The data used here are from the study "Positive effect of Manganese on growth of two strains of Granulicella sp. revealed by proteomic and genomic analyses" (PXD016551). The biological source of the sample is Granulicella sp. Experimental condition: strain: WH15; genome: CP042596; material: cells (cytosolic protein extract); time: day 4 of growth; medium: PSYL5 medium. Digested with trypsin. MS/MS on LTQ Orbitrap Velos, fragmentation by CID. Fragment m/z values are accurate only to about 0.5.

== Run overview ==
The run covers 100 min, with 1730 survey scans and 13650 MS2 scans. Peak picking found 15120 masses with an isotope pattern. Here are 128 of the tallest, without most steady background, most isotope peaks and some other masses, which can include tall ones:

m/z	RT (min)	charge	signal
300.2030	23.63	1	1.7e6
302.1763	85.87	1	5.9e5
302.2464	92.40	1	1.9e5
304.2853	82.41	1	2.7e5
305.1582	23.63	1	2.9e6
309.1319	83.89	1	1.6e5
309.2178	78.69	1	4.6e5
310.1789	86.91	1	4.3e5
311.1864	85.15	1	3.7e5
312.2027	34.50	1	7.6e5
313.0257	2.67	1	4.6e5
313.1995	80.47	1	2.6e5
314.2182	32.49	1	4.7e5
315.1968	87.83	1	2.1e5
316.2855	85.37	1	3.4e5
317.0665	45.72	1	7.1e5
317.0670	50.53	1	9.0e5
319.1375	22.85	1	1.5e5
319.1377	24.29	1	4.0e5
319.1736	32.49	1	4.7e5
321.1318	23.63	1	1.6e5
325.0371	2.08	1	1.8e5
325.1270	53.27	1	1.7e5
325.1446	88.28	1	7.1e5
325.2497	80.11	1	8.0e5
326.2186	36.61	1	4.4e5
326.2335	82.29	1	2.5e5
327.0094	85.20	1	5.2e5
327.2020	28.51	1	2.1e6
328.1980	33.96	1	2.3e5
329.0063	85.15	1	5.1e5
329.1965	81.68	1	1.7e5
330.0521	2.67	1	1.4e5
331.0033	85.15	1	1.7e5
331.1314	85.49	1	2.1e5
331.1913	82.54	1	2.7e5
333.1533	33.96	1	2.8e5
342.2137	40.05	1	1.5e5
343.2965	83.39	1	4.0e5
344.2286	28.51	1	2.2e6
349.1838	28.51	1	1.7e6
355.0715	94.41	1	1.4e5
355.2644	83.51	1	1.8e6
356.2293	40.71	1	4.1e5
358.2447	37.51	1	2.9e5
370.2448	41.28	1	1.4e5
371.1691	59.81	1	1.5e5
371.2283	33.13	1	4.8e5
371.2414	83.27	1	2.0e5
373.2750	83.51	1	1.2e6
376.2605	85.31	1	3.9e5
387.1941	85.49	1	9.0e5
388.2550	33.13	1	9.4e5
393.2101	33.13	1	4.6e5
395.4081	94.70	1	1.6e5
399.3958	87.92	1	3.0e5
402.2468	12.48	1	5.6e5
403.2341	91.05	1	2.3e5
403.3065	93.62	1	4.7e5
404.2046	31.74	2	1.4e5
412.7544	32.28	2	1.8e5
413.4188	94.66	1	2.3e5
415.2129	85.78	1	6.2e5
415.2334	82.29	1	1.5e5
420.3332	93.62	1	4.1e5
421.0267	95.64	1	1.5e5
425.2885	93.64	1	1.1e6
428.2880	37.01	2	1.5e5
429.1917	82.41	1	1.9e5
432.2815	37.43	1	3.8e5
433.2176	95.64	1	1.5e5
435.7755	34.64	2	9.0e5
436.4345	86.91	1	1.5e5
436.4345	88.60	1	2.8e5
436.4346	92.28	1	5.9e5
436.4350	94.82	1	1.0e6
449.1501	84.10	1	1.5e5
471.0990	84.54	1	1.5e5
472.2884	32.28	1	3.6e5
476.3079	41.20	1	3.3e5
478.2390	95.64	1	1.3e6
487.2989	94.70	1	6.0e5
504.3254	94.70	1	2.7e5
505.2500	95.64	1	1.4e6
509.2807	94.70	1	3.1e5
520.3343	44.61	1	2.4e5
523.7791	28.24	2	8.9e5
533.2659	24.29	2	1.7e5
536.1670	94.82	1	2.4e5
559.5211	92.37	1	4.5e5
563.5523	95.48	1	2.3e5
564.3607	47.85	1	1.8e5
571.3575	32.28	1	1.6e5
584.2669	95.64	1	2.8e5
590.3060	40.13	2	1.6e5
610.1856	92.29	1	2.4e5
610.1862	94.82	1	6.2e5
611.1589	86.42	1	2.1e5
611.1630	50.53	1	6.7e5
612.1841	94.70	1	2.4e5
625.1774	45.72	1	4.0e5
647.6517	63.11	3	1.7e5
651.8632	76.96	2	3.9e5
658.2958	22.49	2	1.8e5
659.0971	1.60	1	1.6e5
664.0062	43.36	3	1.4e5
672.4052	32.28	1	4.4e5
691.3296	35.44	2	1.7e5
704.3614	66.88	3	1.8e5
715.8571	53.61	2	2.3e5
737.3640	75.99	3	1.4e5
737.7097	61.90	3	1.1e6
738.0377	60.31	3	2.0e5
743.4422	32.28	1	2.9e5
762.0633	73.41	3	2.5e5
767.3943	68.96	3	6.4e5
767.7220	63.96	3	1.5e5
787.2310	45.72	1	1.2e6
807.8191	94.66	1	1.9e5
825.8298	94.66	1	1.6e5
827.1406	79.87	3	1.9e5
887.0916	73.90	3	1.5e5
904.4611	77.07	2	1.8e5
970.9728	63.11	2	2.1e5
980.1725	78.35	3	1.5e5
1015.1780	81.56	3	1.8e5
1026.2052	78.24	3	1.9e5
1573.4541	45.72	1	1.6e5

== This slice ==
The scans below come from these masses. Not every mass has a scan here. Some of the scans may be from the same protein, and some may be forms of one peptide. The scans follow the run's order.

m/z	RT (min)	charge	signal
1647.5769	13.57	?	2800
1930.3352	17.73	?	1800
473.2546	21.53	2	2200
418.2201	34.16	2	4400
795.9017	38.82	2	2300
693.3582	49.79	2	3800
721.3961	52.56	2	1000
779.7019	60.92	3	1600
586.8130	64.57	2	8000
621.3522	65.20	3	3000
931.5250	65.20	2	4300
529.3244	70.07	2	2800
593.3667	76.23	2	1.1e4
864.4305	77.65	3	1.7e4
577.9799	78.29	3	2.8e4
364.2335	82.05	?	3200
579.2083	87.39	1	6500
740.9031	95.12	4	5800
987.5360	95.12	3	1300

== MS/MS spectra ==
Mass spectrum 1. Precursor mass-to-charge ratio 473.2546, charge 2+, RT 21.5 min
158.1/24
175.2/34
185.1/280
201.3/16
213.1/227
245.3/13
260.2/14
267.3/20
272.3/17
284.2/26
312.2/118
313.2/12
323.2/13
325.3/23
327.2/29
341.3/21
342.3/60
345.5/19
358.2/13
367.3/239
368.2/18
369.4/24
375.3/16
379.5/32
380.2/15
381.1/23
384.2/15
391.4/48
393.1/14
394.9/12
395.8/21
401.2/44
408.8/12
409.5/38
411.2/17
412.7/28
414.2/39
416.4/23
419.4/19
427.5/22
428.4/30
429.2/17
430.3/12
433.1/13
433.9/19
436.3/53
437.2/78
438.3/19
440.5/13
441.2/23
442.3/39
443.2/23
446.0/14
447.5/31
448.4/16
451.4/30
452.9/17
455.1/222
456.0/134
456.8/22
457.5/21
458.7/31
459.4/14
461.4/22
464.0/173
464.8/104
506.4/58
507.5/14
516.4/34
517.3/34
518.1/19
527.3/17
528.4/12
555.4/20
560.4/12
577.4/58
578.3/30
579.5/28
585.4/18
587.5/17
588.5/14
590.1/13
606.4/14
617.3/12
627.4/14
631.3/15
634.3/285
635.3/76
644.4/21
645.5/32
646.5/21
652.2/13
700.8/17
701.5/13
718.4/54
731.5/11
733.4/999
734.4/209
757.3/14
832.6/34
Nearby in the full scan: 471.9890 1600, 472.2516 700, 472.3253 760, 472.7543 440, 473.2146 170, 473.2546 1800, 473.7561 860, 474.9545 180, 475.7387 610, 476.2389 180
Marked peaks: 175.2 [y1] | 391.4 [y3] | 506.4 [y4] | 577.4 [y5] | 634.3 [y6] | 733.4 [y7] | 367.3 [y7++] | 832.6 [y8] | 213.1 [b2] | 312.2 [b3] | 369.4 [b4] | 555.4 [b6] | 185.1 [a2] | 284.2 [a3] | 464.0 [parent-H2O++] | 507.5 [y4 isotope] | 635.3 [y6 isotope] | 734.4 [y7 isotope]
Proposed peptides:
  IVVGADSER: 99%
Protein: UDP-glucose 6-dehydrogenase (HDF16_004467, A0A7W7ZH27, Granulicella aggregans)

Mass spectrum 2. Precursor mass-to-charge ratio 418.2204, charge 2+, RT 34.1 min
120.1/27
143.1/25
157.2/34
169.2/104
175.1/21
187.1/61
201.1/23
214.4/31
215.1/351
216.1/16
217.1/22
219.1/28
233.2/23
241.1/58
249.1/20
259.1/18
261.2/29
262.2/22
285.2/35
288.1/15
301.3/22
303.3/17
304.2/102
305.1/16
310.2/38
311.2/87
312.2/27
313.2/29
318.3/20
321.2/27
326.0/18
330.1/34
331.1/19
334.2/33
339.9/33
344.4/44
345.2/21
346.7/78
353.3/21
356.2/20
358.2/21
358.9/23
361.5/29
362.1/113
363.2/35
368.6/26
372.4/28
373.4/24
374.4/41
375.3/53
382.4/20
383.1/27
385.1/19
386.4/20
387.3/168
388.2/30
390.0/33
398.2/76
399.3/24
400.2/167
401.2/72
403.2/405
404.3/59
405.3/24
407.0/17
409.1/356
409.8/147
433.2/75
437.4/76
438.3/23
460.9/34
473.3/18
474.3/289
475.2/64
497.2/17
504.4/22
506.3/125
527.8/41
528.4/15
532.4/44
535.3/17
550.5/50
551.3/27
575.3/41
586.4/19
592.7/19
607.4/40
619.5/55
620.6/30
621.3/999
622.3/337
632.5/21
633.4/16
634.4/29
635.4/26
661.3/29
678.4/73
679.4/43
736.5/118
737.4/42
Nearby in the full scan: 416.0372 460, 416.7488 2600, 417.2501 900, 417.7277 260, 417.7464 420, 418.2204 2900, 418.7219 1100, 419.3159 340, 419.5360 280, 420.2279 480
Marked peaks: 175.1 [y1] | 304.2 [y2] | 403.2 [y3] | 474.3 [y4] | 621.3 [y5] | 311.2 [y5++] | 736.5 [y6] | 215.1 [b2] | 362.1 [b3] | 433.2 [b4] | 661.3 [b6] | 187.1 [a2] | 334.2 [a3] | 409.1 [parent-H2O++] | 120.1 [F immonium] | 363.2 [b3 isotope] | 404.3 [y3 isotope] | 475.2 [y4 isotope] | 622.3 [y5 isotope] | 737.4 [y6 isotope]
Proposed peptides:
  VDFAVER: 99%
Protein: Arginine decarboxylase (HDF16_002720, A0A7W7ZDP8, Granulicella aggregans)

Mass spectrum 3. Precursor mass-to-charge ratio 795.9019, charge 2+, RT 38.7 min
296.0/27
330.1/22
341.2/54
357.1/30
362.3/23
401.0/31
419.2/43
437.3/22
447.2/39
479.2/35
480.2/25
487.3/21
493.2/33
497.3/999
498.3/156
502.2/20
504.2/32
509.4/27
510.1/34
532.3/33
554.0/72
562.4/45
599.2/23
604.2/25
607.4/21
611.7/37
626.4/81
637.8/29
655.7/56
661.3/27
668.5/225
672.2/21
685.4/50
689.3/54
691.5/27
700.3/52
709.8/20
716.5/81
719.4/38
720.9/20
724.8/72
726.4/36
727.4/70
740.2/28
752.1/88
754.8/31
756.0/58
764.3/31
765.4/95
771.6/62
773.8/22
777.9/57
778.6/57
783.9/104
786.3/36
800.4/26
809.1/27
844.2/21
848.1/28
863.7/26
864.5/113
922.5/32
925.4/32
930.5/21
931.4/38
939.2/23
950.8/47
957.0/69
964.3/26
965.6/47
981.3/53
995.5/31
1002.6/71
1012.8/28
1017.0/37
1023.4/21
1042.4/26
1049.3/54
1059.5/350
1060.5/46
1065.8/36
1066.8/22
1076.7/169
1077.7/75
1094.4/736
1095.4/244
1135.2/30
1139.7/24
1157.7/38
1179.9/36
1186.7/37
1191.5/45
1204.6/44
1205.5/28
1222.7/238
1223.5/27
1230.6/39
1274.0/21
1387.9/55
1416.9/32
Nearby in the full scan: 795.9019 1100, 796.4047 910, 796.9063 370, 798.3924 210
Marked peaks: 497.3 [y5] | 626.4 [y6] | 727.4 [y7] | 1002.6 [y9] | 1059.5 [y10] | 1222.7 [y11] | 668.5 [y12++] | 532.3 [b5] | 864.5 [b8] | 965.6 [b9] | 1094.4 [b10] | 1191.5 [b11] | 1204.6 [y11-H2O] | 700.3 [b7-NH3] | 1076.7 [b10-H2O] | 341.2 [a4] | 498.3 [y5 isotope] | 1060.5 [y10 isotope] | 1095.4 [b10 isotope] | 1205.5 [y11-H2O isotope] | 1223.5 [y11 isotope]
Proposed peptides:
  AALIYGQM[Oxidation]TEPPGAR: 99%
Protein: ATP synthase subunit beta (atpD, A0A7W7Z9G7, Granulicella aggregans)

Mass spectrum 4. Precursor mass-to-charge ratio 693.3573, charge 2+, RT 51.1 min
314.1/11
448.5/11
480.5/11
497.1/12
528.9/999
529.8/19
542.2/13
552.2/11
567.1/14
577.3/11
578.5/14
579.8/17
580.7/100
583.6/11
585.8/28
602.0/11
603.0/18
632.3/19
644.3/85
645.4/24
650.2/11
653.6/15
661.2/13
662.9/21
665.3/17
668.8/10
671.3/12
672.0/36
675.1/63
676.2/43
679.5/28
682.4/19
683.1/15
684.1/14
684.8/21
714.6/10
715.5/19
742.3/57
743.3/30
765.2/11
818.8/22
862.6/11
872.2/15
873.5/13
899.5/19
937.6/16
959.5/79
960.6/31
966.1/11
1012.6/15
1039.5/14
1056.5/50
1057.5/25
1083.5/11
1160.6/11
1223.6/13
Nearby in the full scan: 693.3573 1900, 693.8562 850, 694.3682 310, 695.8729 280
Marked peaks: 644.3 [y6] | 959.5 [y9] | 1056.5 [y10] | 528.9 [y10++] | 585.8 [y11++] | 742.3 [b7] | 645.4 [y6 isotope] | 743.3 [b7 isotope] | 960.6 [y9 isotope] | 1057.5 [y10 isotope]
Proposed peptides:
  TDLPPFAPGDTVR: 90%
Protein: a variant or close relative of Large ribosomal subunit protein bL19 (rplS, A0A4V1L588, Granulicella sibirica)

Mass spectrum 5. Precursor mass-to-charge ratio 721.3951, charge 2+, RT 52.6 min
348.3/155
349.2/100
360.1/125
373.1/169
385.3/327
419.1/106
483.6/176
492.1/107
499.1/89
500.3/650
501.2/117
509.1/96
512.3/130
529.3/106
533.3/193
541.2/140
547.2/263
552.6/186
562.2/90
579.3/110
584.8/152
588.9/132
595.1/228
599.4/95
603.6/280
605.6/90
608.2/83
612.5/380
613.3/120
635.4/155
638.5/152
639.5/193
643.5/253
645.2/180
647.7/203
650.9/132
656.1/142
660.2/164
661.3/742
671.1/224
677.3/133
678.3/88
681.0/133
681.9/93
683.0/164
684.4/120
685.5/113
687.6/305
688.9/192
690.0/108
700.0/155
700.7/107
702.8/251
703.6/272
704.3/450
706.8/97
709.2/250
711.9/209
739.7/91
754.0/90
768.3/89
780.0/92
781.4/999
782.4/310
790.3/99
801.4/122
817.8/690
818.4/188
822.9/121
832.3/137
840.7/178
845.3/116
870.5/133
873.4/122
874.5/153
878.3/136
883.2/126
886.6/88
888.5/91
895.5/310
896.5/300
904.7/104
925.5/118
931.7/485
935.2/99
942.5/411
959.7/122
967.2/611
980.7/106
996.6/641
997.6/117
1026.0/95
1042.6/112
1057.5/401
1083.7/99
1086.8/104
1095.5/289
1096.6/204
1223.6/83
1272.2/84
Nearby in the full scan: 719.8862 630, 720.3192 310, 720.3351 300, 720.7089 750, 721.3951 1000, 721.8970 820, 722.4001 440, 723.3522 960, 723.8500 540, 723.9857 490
Marked peaks: 385.3 [y3] | 500.3 [y4] | 613.3 [y5] | 684.4 [y6] | 781.4 [y7] | 895.5 [y8] | 996.6 [y9] | 1095.5 [y10] | 1223.6 [y11] | 612.5 [y11++] | 547.2 [b5] | 661.3 [b6] | 942.5 [b9] | 1057.5 [b10] | 529.3 [b5-H2O] | 501.2 [y4 isotope] | 782.4 [y7 isotope] | 997.6 [y9 isotope] | 1096.6 [y10 isotope]
Proposed peptides:
  FAQVTNPAIDPLR: 99%
Protein: Glutamate synthase (NADPH/NADH) large chain (HDF16_002487, A0A7W8E3S9, Granulicella aggregans)

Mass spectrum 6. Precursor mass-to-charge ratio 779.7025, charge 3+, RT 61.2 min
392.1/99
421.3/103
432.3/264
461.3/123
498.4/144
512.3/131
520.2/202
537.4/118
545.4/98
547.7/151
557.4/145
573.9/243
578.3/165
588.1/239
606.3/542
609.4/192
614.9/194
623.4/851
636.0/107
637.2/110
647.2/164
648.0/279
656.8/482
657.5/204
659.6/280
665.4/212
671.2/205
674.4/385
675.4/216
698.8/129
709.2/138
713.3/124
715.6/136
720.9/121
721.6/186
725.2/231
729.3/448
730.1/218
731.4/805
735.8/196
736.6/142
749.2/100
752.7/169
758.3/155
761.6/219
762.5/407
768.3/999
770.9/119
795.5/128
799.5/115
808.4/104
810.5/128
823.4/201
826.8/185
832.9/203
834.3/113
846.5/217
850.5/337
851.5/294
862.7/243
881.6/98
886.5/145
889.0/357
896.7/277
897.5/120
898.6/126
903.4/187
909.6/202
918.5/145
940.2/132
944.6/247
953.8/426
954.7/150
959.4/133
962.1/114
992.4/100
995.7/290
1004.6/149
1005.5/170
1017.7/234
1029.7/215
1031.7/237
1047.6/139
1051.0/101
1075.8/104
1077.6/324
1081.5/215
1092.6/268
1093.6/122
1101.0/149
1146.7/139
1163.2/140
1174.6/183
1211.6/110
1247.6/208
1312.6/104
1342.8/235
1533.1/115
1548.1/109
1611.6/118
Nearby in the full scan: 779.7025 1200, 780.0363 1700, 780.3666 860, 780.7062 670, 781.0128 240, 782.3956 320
Marked peaks: 432.3 [y3] | 545.4 [y4] | 674.4 [y5] | 731.4 [y6] | 1092.6 [y9] | 808.4 [y14++] | 918.5 [y16++] | 850.5 [b8] | 1174.6 [b11] | 588.1 [b11++] | 623.4 [b12++] | 953.8 [b18++] | 1017.7 [b19++] | 729.3 [b14-H2O++] | 675.4 [y5 isotope] | 1093.6 [y9 isotope]
Proposed peptides:
  M[Oxidation]PSAVGYQPNLATEMGELQER: 98%
Protein: ATP synthase subunit beta (atpD, A0A7W7Z9G7, Granulicella aggregans)

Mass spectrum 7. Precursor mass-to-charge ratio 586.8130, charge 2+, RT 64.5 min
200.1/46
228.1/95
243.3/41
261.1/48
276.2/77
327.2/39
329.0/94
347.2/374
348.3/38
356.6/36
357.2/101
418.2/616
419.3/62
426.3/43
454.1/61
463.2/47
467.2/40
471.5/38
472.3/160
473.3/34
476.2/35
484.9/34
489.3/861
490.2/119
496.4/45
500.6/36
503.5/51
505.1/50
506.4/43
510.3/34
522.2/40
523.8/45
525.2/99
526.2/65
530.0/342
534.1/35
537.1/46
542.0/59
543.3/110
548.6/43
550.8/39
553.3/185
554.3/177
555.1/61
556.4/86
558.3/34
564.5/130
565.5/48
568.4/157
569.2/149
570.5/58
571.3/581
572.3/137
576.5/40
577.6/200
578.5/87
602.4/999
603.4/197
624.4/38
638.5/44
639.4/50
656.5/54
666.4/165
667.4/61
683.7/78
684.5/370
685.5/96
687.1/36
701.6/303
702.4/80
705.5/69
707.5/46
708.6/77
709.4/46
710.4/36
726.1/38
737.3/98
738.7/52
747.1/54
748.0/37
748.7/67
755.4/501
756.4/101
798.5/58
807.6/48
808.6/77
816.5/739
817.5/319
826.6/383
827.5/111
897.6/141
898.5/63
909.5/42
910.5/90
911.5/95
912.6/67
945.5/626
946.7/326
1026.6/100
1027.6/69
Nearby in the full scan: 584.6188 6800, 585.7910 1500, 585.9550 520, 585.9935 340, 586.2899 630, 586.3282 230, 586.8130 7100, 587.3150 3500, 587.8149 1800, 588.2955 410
Marked peaks: 276.2 [y2] | 347.2 [y3] | 418.2 [y4] | 489.3 [y5] | 602.4 [y6] | 701.6 [y7] | 816.5 [y8] | 945.5 [y9] | 530.0 [y10++] | 228.1 [b3] | 357.2 [b4] | 472.3 [b5] | 571.3 [b6] | 684.5 [b7] | 755.4 [b8] | 826.6 [b9] | 897.6 [b10] | 1026.6 [b11] | 553.3 [b6-H2O] | 666.4 [b7-H2O] | 737.3 [b8-H2O] | 200.1 [a3] | 543.3 [a6] | 419.3 [y4 isotope] | 490.2 [y5 isotope] | 572.3 [b6 isotope] | 603.4 [y6 isotope] | 667.4 [b7-H2O isotope] | 685.5 [b7 isotope] | 702.4 [y7 isotope] | 756.4 [b8 isotope] | 817.5 [y8 isotope] | 827.5 [b9 isotope] | 898.5 [b10 isotope] | 946.7 [y9 isotope] | 1027.6 [b11 isotope]
Proposed peptides:
  GGIEDVIAAAEK: 50%
  GGIEDVLAAAEK: 50%
The sequence fits with Ile and with Leu.
Protein: ATP synthase subunit beta (atpD, A0A7W7Z9G7, Granulicella aggregans)

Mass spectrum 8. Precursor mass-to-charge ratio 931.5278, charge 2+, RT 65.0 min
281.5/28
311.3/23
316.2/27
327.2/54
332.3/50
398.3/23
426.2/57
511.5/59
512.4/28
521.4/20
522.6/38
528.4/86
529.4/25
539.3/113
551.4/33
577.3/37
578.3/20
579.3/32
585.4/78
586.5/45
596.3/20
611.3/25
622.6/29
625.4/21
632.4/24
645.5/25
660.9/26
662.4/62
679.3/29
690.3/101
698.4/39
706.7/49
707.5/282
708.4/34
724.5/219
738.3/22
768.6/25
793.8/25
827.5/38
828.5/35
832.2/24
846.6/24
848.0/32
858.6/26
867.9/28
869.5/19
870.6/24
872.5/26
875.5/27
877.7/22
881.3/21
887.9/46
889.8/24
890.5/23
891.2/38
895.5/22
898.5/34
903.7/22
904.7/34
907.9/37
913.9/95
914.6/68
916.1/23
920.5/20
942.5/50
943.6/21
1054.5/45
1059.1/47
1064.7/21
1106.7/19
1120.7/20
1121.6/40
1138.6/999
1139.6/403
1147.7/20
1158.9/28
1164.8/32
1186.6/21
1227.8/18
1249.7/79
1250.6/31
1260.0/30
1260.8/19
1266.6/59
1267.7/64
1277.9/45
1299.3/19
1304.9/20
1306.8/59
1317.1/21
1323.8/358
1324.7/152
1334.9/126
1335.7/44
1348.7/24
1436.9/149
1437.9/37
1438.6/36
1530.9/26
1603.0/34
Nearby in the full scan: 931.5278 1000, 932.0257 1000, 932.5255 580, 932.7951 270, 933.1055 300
Marked peaks: 332.3 [y3] | 528.4 [y5] | 585.4 [y6] | 698.4 [y7] | 827.5 [y8] | 942.5 [y9] | 1138.6 [y11] | 1266.6 [y12] | 1323.8 [y13] | 1436.9 [y14] | 327.2 [b3] | 426.2 [b4] | 539.3 [b5] | 724.5 [b7] | 920.5 [b9] | 1164.8 [b11] | 1277.9 [b12] | 1334.9 [b13] | 1530.9 [b15] | 1120.7 [y11-H2O] | 1121.6 [y11-NH3] | 521.4 [b5-H2O] | 579.3 [b6-NH3] | 707.5 [b7-NH3] | 903.7 [b9-NH3] | 1147.7 [b11-NH3] | 398.3 [a4] | 529.4 [y5 isotope] | 708.4 [b7-NH3 isotope] | 943.6 [y9 isotope] | 1139.6 [y11 isotope] | 1324.7 [y13 isotope] | 1335.7 [b13 isotope] | 1437.9 [y14 isotope]
Proposed peptides:
  VLNVLGQPVDELGPVNAK: 99%
Protein: a variant or close relative of ATP synthase subunit beta (atpD, A0A7W7Z9G7, Granulicella aggregans)

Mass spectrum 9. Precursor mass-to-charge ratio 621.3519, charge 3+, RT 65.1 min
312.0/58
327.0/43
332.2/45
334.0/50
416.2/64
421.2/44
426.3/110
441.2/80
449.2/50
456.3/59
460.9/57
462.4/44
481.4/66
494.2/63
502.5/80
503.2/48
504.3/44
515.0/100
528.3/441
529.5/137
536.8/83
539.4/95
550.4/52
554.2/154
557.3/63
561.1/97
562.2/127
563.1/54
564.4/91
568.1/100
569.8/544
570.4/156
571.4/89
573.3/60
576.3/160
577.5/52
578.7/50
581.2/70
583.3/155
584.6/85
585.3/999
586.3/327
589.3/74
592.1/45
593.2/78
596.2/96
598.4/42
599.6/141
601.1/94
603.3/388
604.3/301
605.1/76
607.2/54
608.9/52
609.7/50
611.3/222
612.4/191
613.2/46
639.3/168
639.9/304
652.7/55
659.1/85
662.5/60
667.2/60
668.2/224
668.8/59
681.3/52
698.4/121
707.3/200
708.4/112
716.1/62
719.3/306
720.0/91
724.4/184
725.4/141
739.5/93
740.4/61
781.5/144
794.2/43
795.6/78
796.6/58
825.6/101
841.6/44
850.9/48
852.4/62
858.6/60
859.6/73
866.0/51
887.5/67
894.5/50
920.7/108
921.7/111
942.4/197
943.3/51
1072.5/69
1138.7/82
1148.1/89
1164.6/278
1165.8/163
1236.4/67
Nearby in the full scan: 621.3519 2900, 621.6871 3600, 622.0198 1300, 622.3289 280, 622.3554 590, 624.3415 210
The same neutral mass as scan 8, at another charge and at about the same time. The peaks in common include scan 8's b7, b11, y3, y5, y6, y7, y9 and y11.
Marked peaks: 332.2 [y3] | 528.3 [y5] | 585.3 [y6] | 698.4 [y7] | 942.4 [y9] | 1138.7 [y11] | 569.8 [y11++] | 662.5 [y13++] | 719.3 [y14++] | 825.6 [y16++] | 426.3 [b4] | 539.4 [b5] | 596.2 [b6] | 724.4 [b7] | 460.9 [b9++] | 1164.6 [b11] | 583.3 [b11++] | 639.3 [b12++] | 668.2 [b13++] | 707.3 [b7-NH3 or b14-H2O++] | 529.5 [y5 isotope] | 586.3 [y6 isotope] | 943.3 [y9 isotope] | 1165.8 [b11 isotope]
Proposed peptides:
  VLNVLGQPVDELGPVNAK: 99%
Protein: a variant or close relative of ATP synthase subunit beta (atpD, A0A7W7Z9G7, Granulicella aggregans)

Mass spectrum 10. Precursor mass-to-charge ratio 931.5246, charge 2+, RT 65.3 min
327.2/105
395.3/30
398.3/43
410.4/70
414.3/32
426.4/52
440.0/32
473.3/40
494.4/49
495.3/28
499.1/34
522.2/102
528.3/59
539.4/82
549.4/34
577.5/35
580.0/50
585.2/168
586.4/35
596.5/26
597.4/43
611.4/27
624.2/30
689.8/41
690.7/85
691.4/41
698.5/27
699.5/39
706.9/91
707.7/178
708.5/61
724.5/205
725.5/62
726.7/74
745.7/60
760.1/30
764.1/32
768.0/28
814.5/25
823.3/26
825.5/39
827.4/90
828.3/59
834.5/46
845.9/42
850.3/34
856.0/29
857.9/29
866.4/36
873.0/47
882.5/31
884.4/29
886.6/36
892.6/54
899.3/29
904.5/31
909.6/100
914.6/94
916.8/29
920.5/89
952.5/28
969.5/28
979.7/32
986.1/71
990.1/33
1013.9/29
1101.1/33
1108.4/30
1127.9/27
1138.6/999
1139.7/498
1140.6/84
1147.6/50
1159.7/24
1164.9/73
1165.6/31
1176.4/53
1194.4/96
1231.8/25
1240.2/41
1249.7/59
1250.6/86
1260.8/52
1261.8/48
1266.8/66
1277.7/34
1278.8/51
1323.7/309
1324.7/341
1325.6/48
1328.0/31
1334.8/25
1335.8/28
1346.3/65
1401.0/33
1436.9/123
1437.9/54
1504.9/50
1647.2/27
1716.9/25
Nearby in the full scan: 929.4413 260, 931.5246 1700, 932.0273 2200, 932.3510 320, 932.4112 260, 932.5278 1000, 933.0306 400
The same neutral mass as scan 9, in a different charge state and at about the same time. Shared peaks include that scan's b4, b5, b6, b7, y5, y6, y7 and y11.
Marked peaks: 528.3 [y5] | 585.2 [y6] | 698.5 [y7] | 827.4 [y8] | 1138.6 [y11] | 1266.8 [y12] | 1323.7 [y13] | 1436.9 [y14] | 327.2 [b3] | 426.4 [b4] | 539.4 [b5] | 596.5 [b6] | 724.5 [b7] | 920.5 [b9] | 1277.7 [b12] | 1334.8 [b13] | 414.3 [y4-NH3] | 522.2 [b5-NH3] | 707.7 [b7-NH3] | 1147.6 [b11-NH3] | 1260.8 [b12-NH3] | 398.3 [a4] | 586.4 [y6 isotope] | 708.5 [b7-NH3 isotope] | 725.5 [b7 isotope] | 828.3 [y8 isotope] | 1139.7 [y11 isotope] | 1261.8 [b12-NH3 isotope] | 1437.9 [y14 isotope]
Proposed peptides:
  VLNVLGQPVDELGPVNAK: 99%
Protein: a variant or close relative of ATP synthase subunit beta (atpD, A0A7W7Z9G7, Granulicella aggregans)

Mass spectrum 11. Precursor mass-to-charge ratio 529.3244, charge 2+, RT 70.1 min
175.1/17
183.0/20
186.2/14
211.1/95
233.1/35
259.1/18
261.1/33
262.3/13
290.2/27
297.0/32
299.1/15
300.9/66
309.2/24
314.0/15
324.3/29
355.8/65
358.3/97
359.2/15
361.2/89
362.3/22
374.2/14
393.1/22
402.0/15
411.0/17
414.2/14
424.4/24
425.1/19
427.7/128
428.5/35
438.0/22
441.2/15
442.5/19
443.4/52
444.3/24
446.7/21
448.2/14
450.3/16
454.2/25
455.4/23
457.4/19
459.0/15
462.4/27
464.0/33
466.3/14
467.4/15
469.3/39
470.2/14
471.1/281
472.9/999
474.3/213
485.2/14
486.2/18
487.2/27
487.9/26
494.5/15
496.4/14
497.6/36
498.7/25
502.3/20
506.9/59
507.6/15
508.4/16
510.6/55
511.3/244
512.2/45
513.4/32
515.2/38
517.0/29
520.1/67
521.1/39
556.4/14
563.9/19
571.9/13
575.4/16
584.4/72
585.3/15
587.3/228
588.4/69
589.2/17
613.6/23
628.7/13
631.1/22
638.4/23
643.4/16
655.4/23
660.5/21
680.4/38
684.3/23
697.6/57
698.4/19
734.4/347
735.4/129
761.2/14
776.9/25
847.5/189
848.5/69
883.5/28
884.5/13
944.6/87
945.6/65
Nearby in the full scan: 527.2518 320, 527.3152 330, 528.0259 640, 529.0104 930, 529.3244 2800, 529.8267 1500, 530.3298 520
Marked peaks: 290.2 [y2] | 361.2 [y3] | 474.3 [y4] | 587.3 [y5] | 734.4 [y6] | 847.5 [y7] | 944.6 [y8] | 472.9 [y8++] | 211.1 [b2] | 324.3 [b3] | 584.4 [b5] | 883.5 [b8] | 362.3 [y3 isotope] | 585.3 [b5 isotope] | 588.4 [y5 isotope] | 735.4 [y6 isotope] | 848.5 [y7 isotope] | 884.5 [b8 isotope] | 945.6 [y8 isotope]
Proposed peptides:
  IPIFLIADR: 99%
Protein: Arginine decarboxylase (HDF16_002720, A0A7W7ZDP8, Granulicella aggregans)

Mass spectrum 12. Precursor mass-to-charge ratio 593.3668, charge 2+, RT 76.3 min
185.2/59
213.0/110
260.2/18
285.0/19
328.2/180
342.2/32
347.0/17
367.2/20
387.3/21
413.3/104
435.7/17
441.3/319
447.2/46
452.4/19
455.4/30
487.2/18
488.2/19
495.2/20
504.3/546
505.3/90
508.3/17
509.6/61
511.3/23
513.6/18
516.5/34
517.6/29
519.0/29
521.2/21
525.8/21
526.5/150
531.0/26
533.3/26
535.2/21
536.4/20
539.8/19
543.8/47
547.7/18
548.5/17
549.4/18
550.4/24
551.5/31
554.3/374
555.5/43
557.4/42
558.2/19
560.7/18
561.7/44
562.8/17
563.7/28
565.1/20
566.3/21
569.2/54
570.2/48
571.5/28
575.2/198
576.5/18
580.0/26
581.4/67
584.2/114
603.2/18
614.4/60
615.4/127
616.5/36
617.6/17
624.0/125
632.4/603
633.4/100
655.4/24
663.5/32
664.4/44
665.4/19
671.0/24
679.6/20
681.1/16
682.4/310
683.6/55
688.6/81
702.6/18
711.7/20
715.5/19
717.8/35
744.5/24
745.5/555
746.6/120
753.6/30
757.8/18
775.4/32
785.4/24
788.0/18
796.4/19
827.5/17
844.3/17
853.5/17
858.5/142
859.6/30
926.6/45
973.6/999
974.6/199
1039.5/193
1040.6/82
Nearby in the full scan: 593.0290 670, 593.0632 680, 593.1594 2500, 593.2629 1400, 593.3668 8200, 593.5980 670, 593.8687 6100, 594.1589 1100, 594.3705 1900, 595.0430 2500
Marked peaks: 504.3 [y4] | 632.4 [y5] | 745.5 [y6] | 858.5 [y7] | 973.6 [y8] | 543.8 [y9++] | 213.0 [b2] | 328.2 [b3] | 441.3 [b4] | 554.3 [b5] | 682.4 [b6] | 926.6 [b8] | 1039.5 [b9] | 615.4 [y5-NH3] | 664.4 [b6-H2O] | 185.2 [a2] | 413.3 [a4] | 584.2 [parent-H2O++] | 505.3 [y4 isotope] | 555.5 [b5 isotope] | 616.5 [y5-NH3 isotope] | 633.4 [y5 isotope] | 683.6 [b6 isotope] | 746.6 [y6 isotope] | 859.6 [y7 isotope] | 974.6 [y8 isotope] | 1040.6 [b9 isotope]
Proposed peptides:
  VIDLIQPFLK: 99%
Protein: ATP synthase subunit beta (atpD, A0A7W7Z9G7, Granulicella aggregans)

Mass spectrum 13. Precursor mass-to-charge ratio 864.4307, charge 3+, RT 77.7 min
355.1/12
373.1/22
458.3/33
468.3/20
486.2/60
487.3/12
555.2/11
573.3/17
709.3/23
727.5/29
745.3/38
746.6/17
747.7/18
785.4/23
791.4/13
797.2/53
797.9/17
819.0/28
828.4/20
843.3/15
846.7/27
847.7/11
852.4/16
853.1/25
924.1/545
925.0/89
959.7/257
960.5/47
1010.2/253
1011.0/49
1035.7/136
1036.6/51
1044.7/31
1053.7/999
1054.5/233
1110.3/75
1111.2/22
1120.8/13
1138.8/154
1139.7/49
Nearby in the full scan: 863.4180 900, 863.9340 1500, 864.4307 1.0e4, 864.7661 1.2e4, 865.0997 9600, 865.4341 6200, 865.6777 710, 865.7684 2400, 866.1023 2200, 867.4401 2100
Marked peaks: none
Proposed peptides: not identified

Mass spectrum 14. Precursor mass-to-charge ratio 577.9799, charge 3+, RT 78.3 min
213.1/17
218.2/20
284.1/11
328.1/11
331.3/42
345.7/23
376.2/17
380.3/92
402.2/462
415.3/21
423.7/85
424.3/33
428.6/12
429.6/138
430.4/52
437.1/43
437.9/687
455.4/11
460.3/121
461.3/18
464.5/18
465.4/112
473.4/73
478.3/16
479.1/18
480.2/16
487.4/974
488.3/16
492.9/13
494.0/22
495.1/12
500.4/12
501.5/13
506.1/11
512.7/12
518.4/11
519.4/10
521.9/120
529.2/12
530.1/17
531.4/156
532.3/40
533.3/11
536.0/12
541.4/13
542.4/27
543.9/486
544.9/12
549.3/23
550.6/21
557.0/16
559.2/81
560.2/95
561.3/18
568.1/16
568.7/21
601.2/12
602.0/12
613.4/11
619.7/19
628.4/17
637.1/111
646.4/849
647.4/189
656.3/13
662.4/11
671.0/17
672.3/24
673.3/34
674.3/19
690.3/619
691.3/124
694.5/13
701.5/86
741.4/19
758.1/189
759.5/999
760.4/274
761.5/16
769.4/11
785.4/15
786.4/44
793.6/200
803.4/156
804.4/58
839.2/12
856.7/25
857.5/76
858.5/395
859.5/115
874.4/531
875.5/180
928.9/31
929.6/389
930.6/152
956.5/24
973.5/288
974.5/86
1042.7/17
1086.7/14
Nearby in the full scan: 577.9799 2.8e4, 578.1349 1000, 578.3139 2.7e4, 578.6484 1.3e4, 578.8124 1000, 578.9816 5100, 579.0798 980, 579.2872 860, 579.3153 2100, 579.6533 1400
Marked peaks: 331.3 [y3] | 759.5 [y7] | 380.3 [y7++] | 858.5 [y8] | 929.6 [y9] | 465.4 [y9++] | 521.9 [y10++] | 690.3 [b8] | 803.4 [b9] | 402.2 [b9++] | 874.4 [b10] | 437.9 [b10++] | 973.5 [b11] | 487.4 [b11++] | 701.5 [b15++] | 793.6 [b17++] | 672.3 [b8-H2O] | 673.3 [b8-NH3] | 786.4 [b9-NH3] | 857.5 [b10-NH3] | 956.5 [b11-NH3] | 674.3 [b8-NH3 isotope] | 691.3 [b8 isotope] | 760.4 [y7 isotope] | 804.4 [b9 isotope] | 859.5 [y8 isotope] | 875.5 [b10 isotope] | 930.6 [y9 isotope] | 974.5 [b11 isotope]
Proposed peptides:
  SSGSVASNLAVDSLLSPK: 85%
Protein: Glutamate synthase (NADPH/NADH) large chain (HDF16_002487, A0A7W8E3S9, Granulicella aggregans)

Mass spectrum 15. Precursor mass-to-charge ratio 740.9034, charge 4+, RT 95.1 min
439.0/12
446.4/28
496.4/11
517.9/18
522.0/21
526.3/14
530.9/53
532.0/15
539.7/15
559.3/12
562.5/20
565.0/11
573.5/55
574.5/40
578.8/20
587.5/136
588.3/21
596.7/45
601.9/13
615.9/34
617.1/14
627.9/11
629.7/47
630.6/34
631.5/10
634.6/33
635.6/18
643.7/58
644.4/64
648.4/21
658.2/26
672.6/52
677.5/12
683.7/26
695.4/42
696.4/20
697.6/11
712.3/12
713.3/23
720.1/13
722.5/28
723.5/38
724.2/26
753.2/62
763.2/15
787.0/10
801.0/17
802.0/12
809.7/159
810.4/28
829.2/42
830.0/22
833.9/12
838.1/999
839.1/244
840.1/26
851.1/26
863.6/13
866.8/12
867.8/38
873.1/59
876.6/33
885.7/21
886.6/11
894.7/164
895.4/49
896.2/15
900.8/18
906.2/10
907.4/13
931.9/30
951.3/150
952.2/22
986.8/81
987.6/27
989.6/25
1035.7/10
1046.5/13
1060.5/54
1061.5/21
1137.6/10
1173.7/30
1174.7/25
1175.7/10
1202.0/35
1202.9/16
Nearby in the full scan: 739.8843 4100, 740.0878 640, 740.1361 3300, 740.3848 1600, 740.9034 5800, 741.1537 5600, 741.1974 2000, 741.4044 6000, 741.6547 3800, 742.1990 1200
Marked peaks: 446.4 [y4] | 809.7 [y14++] | 838.1 [y15++] | 894.7 [y16++] | 986.8 [y18++] | 648.4 [b5] | 876.6 [b7] | 989.6 [b8] | 1173.7 [b10] | 587.5 [b10++] | 851.1 [b15++] | 951.3 [y17++ or b17++] | 1174.7 [b10 isotope]
Proposed peptides:
  YKDLQDIIAILGIDELSEEDKITVAR: 99%
Protein: a variant or close relative of ATP synthase subunit beta (atpD, A0A7W7Z9G7, Granulicella aggregans)

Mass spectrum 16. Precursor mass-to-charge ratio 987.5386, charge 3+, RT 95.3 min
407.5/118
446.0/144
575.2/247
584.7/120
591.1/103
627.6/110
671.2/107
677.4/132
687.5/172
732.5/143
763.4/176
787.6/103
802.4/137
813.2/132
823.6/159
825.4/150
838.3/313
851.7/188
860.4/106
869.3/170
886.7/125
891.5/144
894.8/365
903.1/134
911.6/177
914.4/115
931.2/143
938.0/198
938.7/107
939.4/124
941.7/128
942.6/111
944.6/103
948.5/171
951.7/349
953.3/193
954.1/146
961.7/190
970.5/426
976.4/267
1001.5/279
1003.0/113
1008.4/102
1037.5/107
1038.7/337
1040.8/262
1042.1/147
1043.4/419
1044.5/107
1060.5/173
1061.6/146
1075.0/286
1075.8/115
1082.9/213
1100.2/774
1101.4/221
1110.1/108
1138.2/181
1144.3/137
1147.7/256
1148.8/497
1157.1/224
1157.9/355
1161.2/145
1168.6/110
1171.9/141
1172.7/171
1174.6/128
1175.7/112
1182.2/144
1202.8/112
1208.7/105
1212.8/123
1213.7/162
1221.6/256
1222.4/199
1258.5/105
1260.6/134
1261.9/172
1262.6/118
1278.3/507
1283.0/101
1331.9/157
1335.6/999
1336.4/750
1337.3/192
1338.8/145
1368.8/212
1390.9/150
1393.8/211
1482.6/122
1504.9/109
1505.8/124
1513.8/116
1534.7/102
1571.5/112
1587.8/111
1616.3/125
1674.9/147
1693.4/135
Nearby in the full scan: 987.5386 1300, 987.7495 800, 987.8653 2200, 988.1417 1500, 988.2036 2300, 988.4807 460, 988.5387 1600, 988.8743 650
Marked peaks: 687.5 [y6] | 802.4 [y7] | 1147.7 [y10] | 1260.6 [y11] | 1504.9 [y13] | 1674.9 [y15] | 838.3 [y15++] | 894.8 [y16++] | 1043.4 [y19++] | 1157.1 [y21++] | 1335.6 [y24++] | 763.4 [b6] | 1258.5 [b22++] | 1393.8 [b25++] | 1060.5 [y9 or b9] | 1505.8 [y13 isotope]
Proposed peptides:
  YKDLQDIIAILGIDELSEEDKITVAR: 99%
Protein: a variant or close relative of ATP synthase subunit beta (atpD, A0A7W7Z9G7, Granulicella aggregans)

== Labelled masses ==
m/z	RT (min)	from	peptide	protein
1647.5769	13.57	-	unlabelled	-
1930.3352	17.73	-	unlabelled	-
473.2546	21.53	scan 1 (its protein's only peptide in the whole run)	IVVGADSER	UDP-glucose 6-dehydrogenase (A0A7W7ZH27) (rests on one peptide)
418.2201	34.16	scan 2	VDFAVER	Arginine decarboxylase (A0A7W7ZDP8)
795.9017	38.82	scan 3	AALIYGQM[Oxidation]TEPPGAR	atpD
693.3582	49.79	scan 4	TDLPPFAPGDTVR	a variant or close relative of rplS
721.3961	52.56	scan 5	FAQVTNPAIDPLR	Glutamate synthase (NADPH/NADH) large chain (A0A7W8E3S9)
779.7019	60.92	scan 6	M[Oxidation]PSAVGYQPNLATEMGELQER	atpD
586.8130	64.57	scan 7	GGIEDVIAAAEK (I or L uncertain)	atpD
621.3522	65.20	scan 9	VLNVLGQPVDELGPVNAK	a variant or close relative of atpD
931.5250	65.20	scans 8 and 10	VLNVLGQPVDELGPVNAK	a variant or close relative of atpD
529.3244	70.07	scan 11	IPIFLIADR	Arginine decarboxylase (A0A7W7ZDP8)
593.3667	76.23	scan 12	VIDLIQPFLK	atpD
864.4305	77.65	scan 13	unlabelled	-
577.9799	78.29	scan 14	SSGSVASNLAVDSLLSPK	Glutamate synthase (NADPH/NADH) large chain (A0A7W8E3S9)
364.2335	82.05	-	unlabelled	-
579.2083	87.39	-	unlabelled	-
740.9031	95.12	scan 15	YKDLQDIIAILGIDELSEEDKITVAR	a variant or close relative of atpD
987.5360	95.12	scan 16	YKDLQDIIAILGIDELSEEDKITVAR	a variant or close relative of atpD

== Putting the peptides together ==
- Scans 2 and 11: 2 peptides of Arginine decarboxylase (HDF16_002720, A0A7W7ZDP8, Granulicella aggregans). These scans cover residues 92-100 and 132-138 of its 809 residues.
- Scans 3, 6, 7, 8, 9, 10, 12, 15 and 16: 6 peptides of ATP synthase subunit beta (atpD, A0A7W7Z9G7, Granulicella aggregans) or of its close relatives.
- Scans 5 and 14: 2 peptides of Glutamate synthase (NADPH/NADH) large chain (HDF16_002487, A0A7W8E3S9, Granulicella aggregans). These scans cover residues 6-23 and 527-539 of its 1528 residues.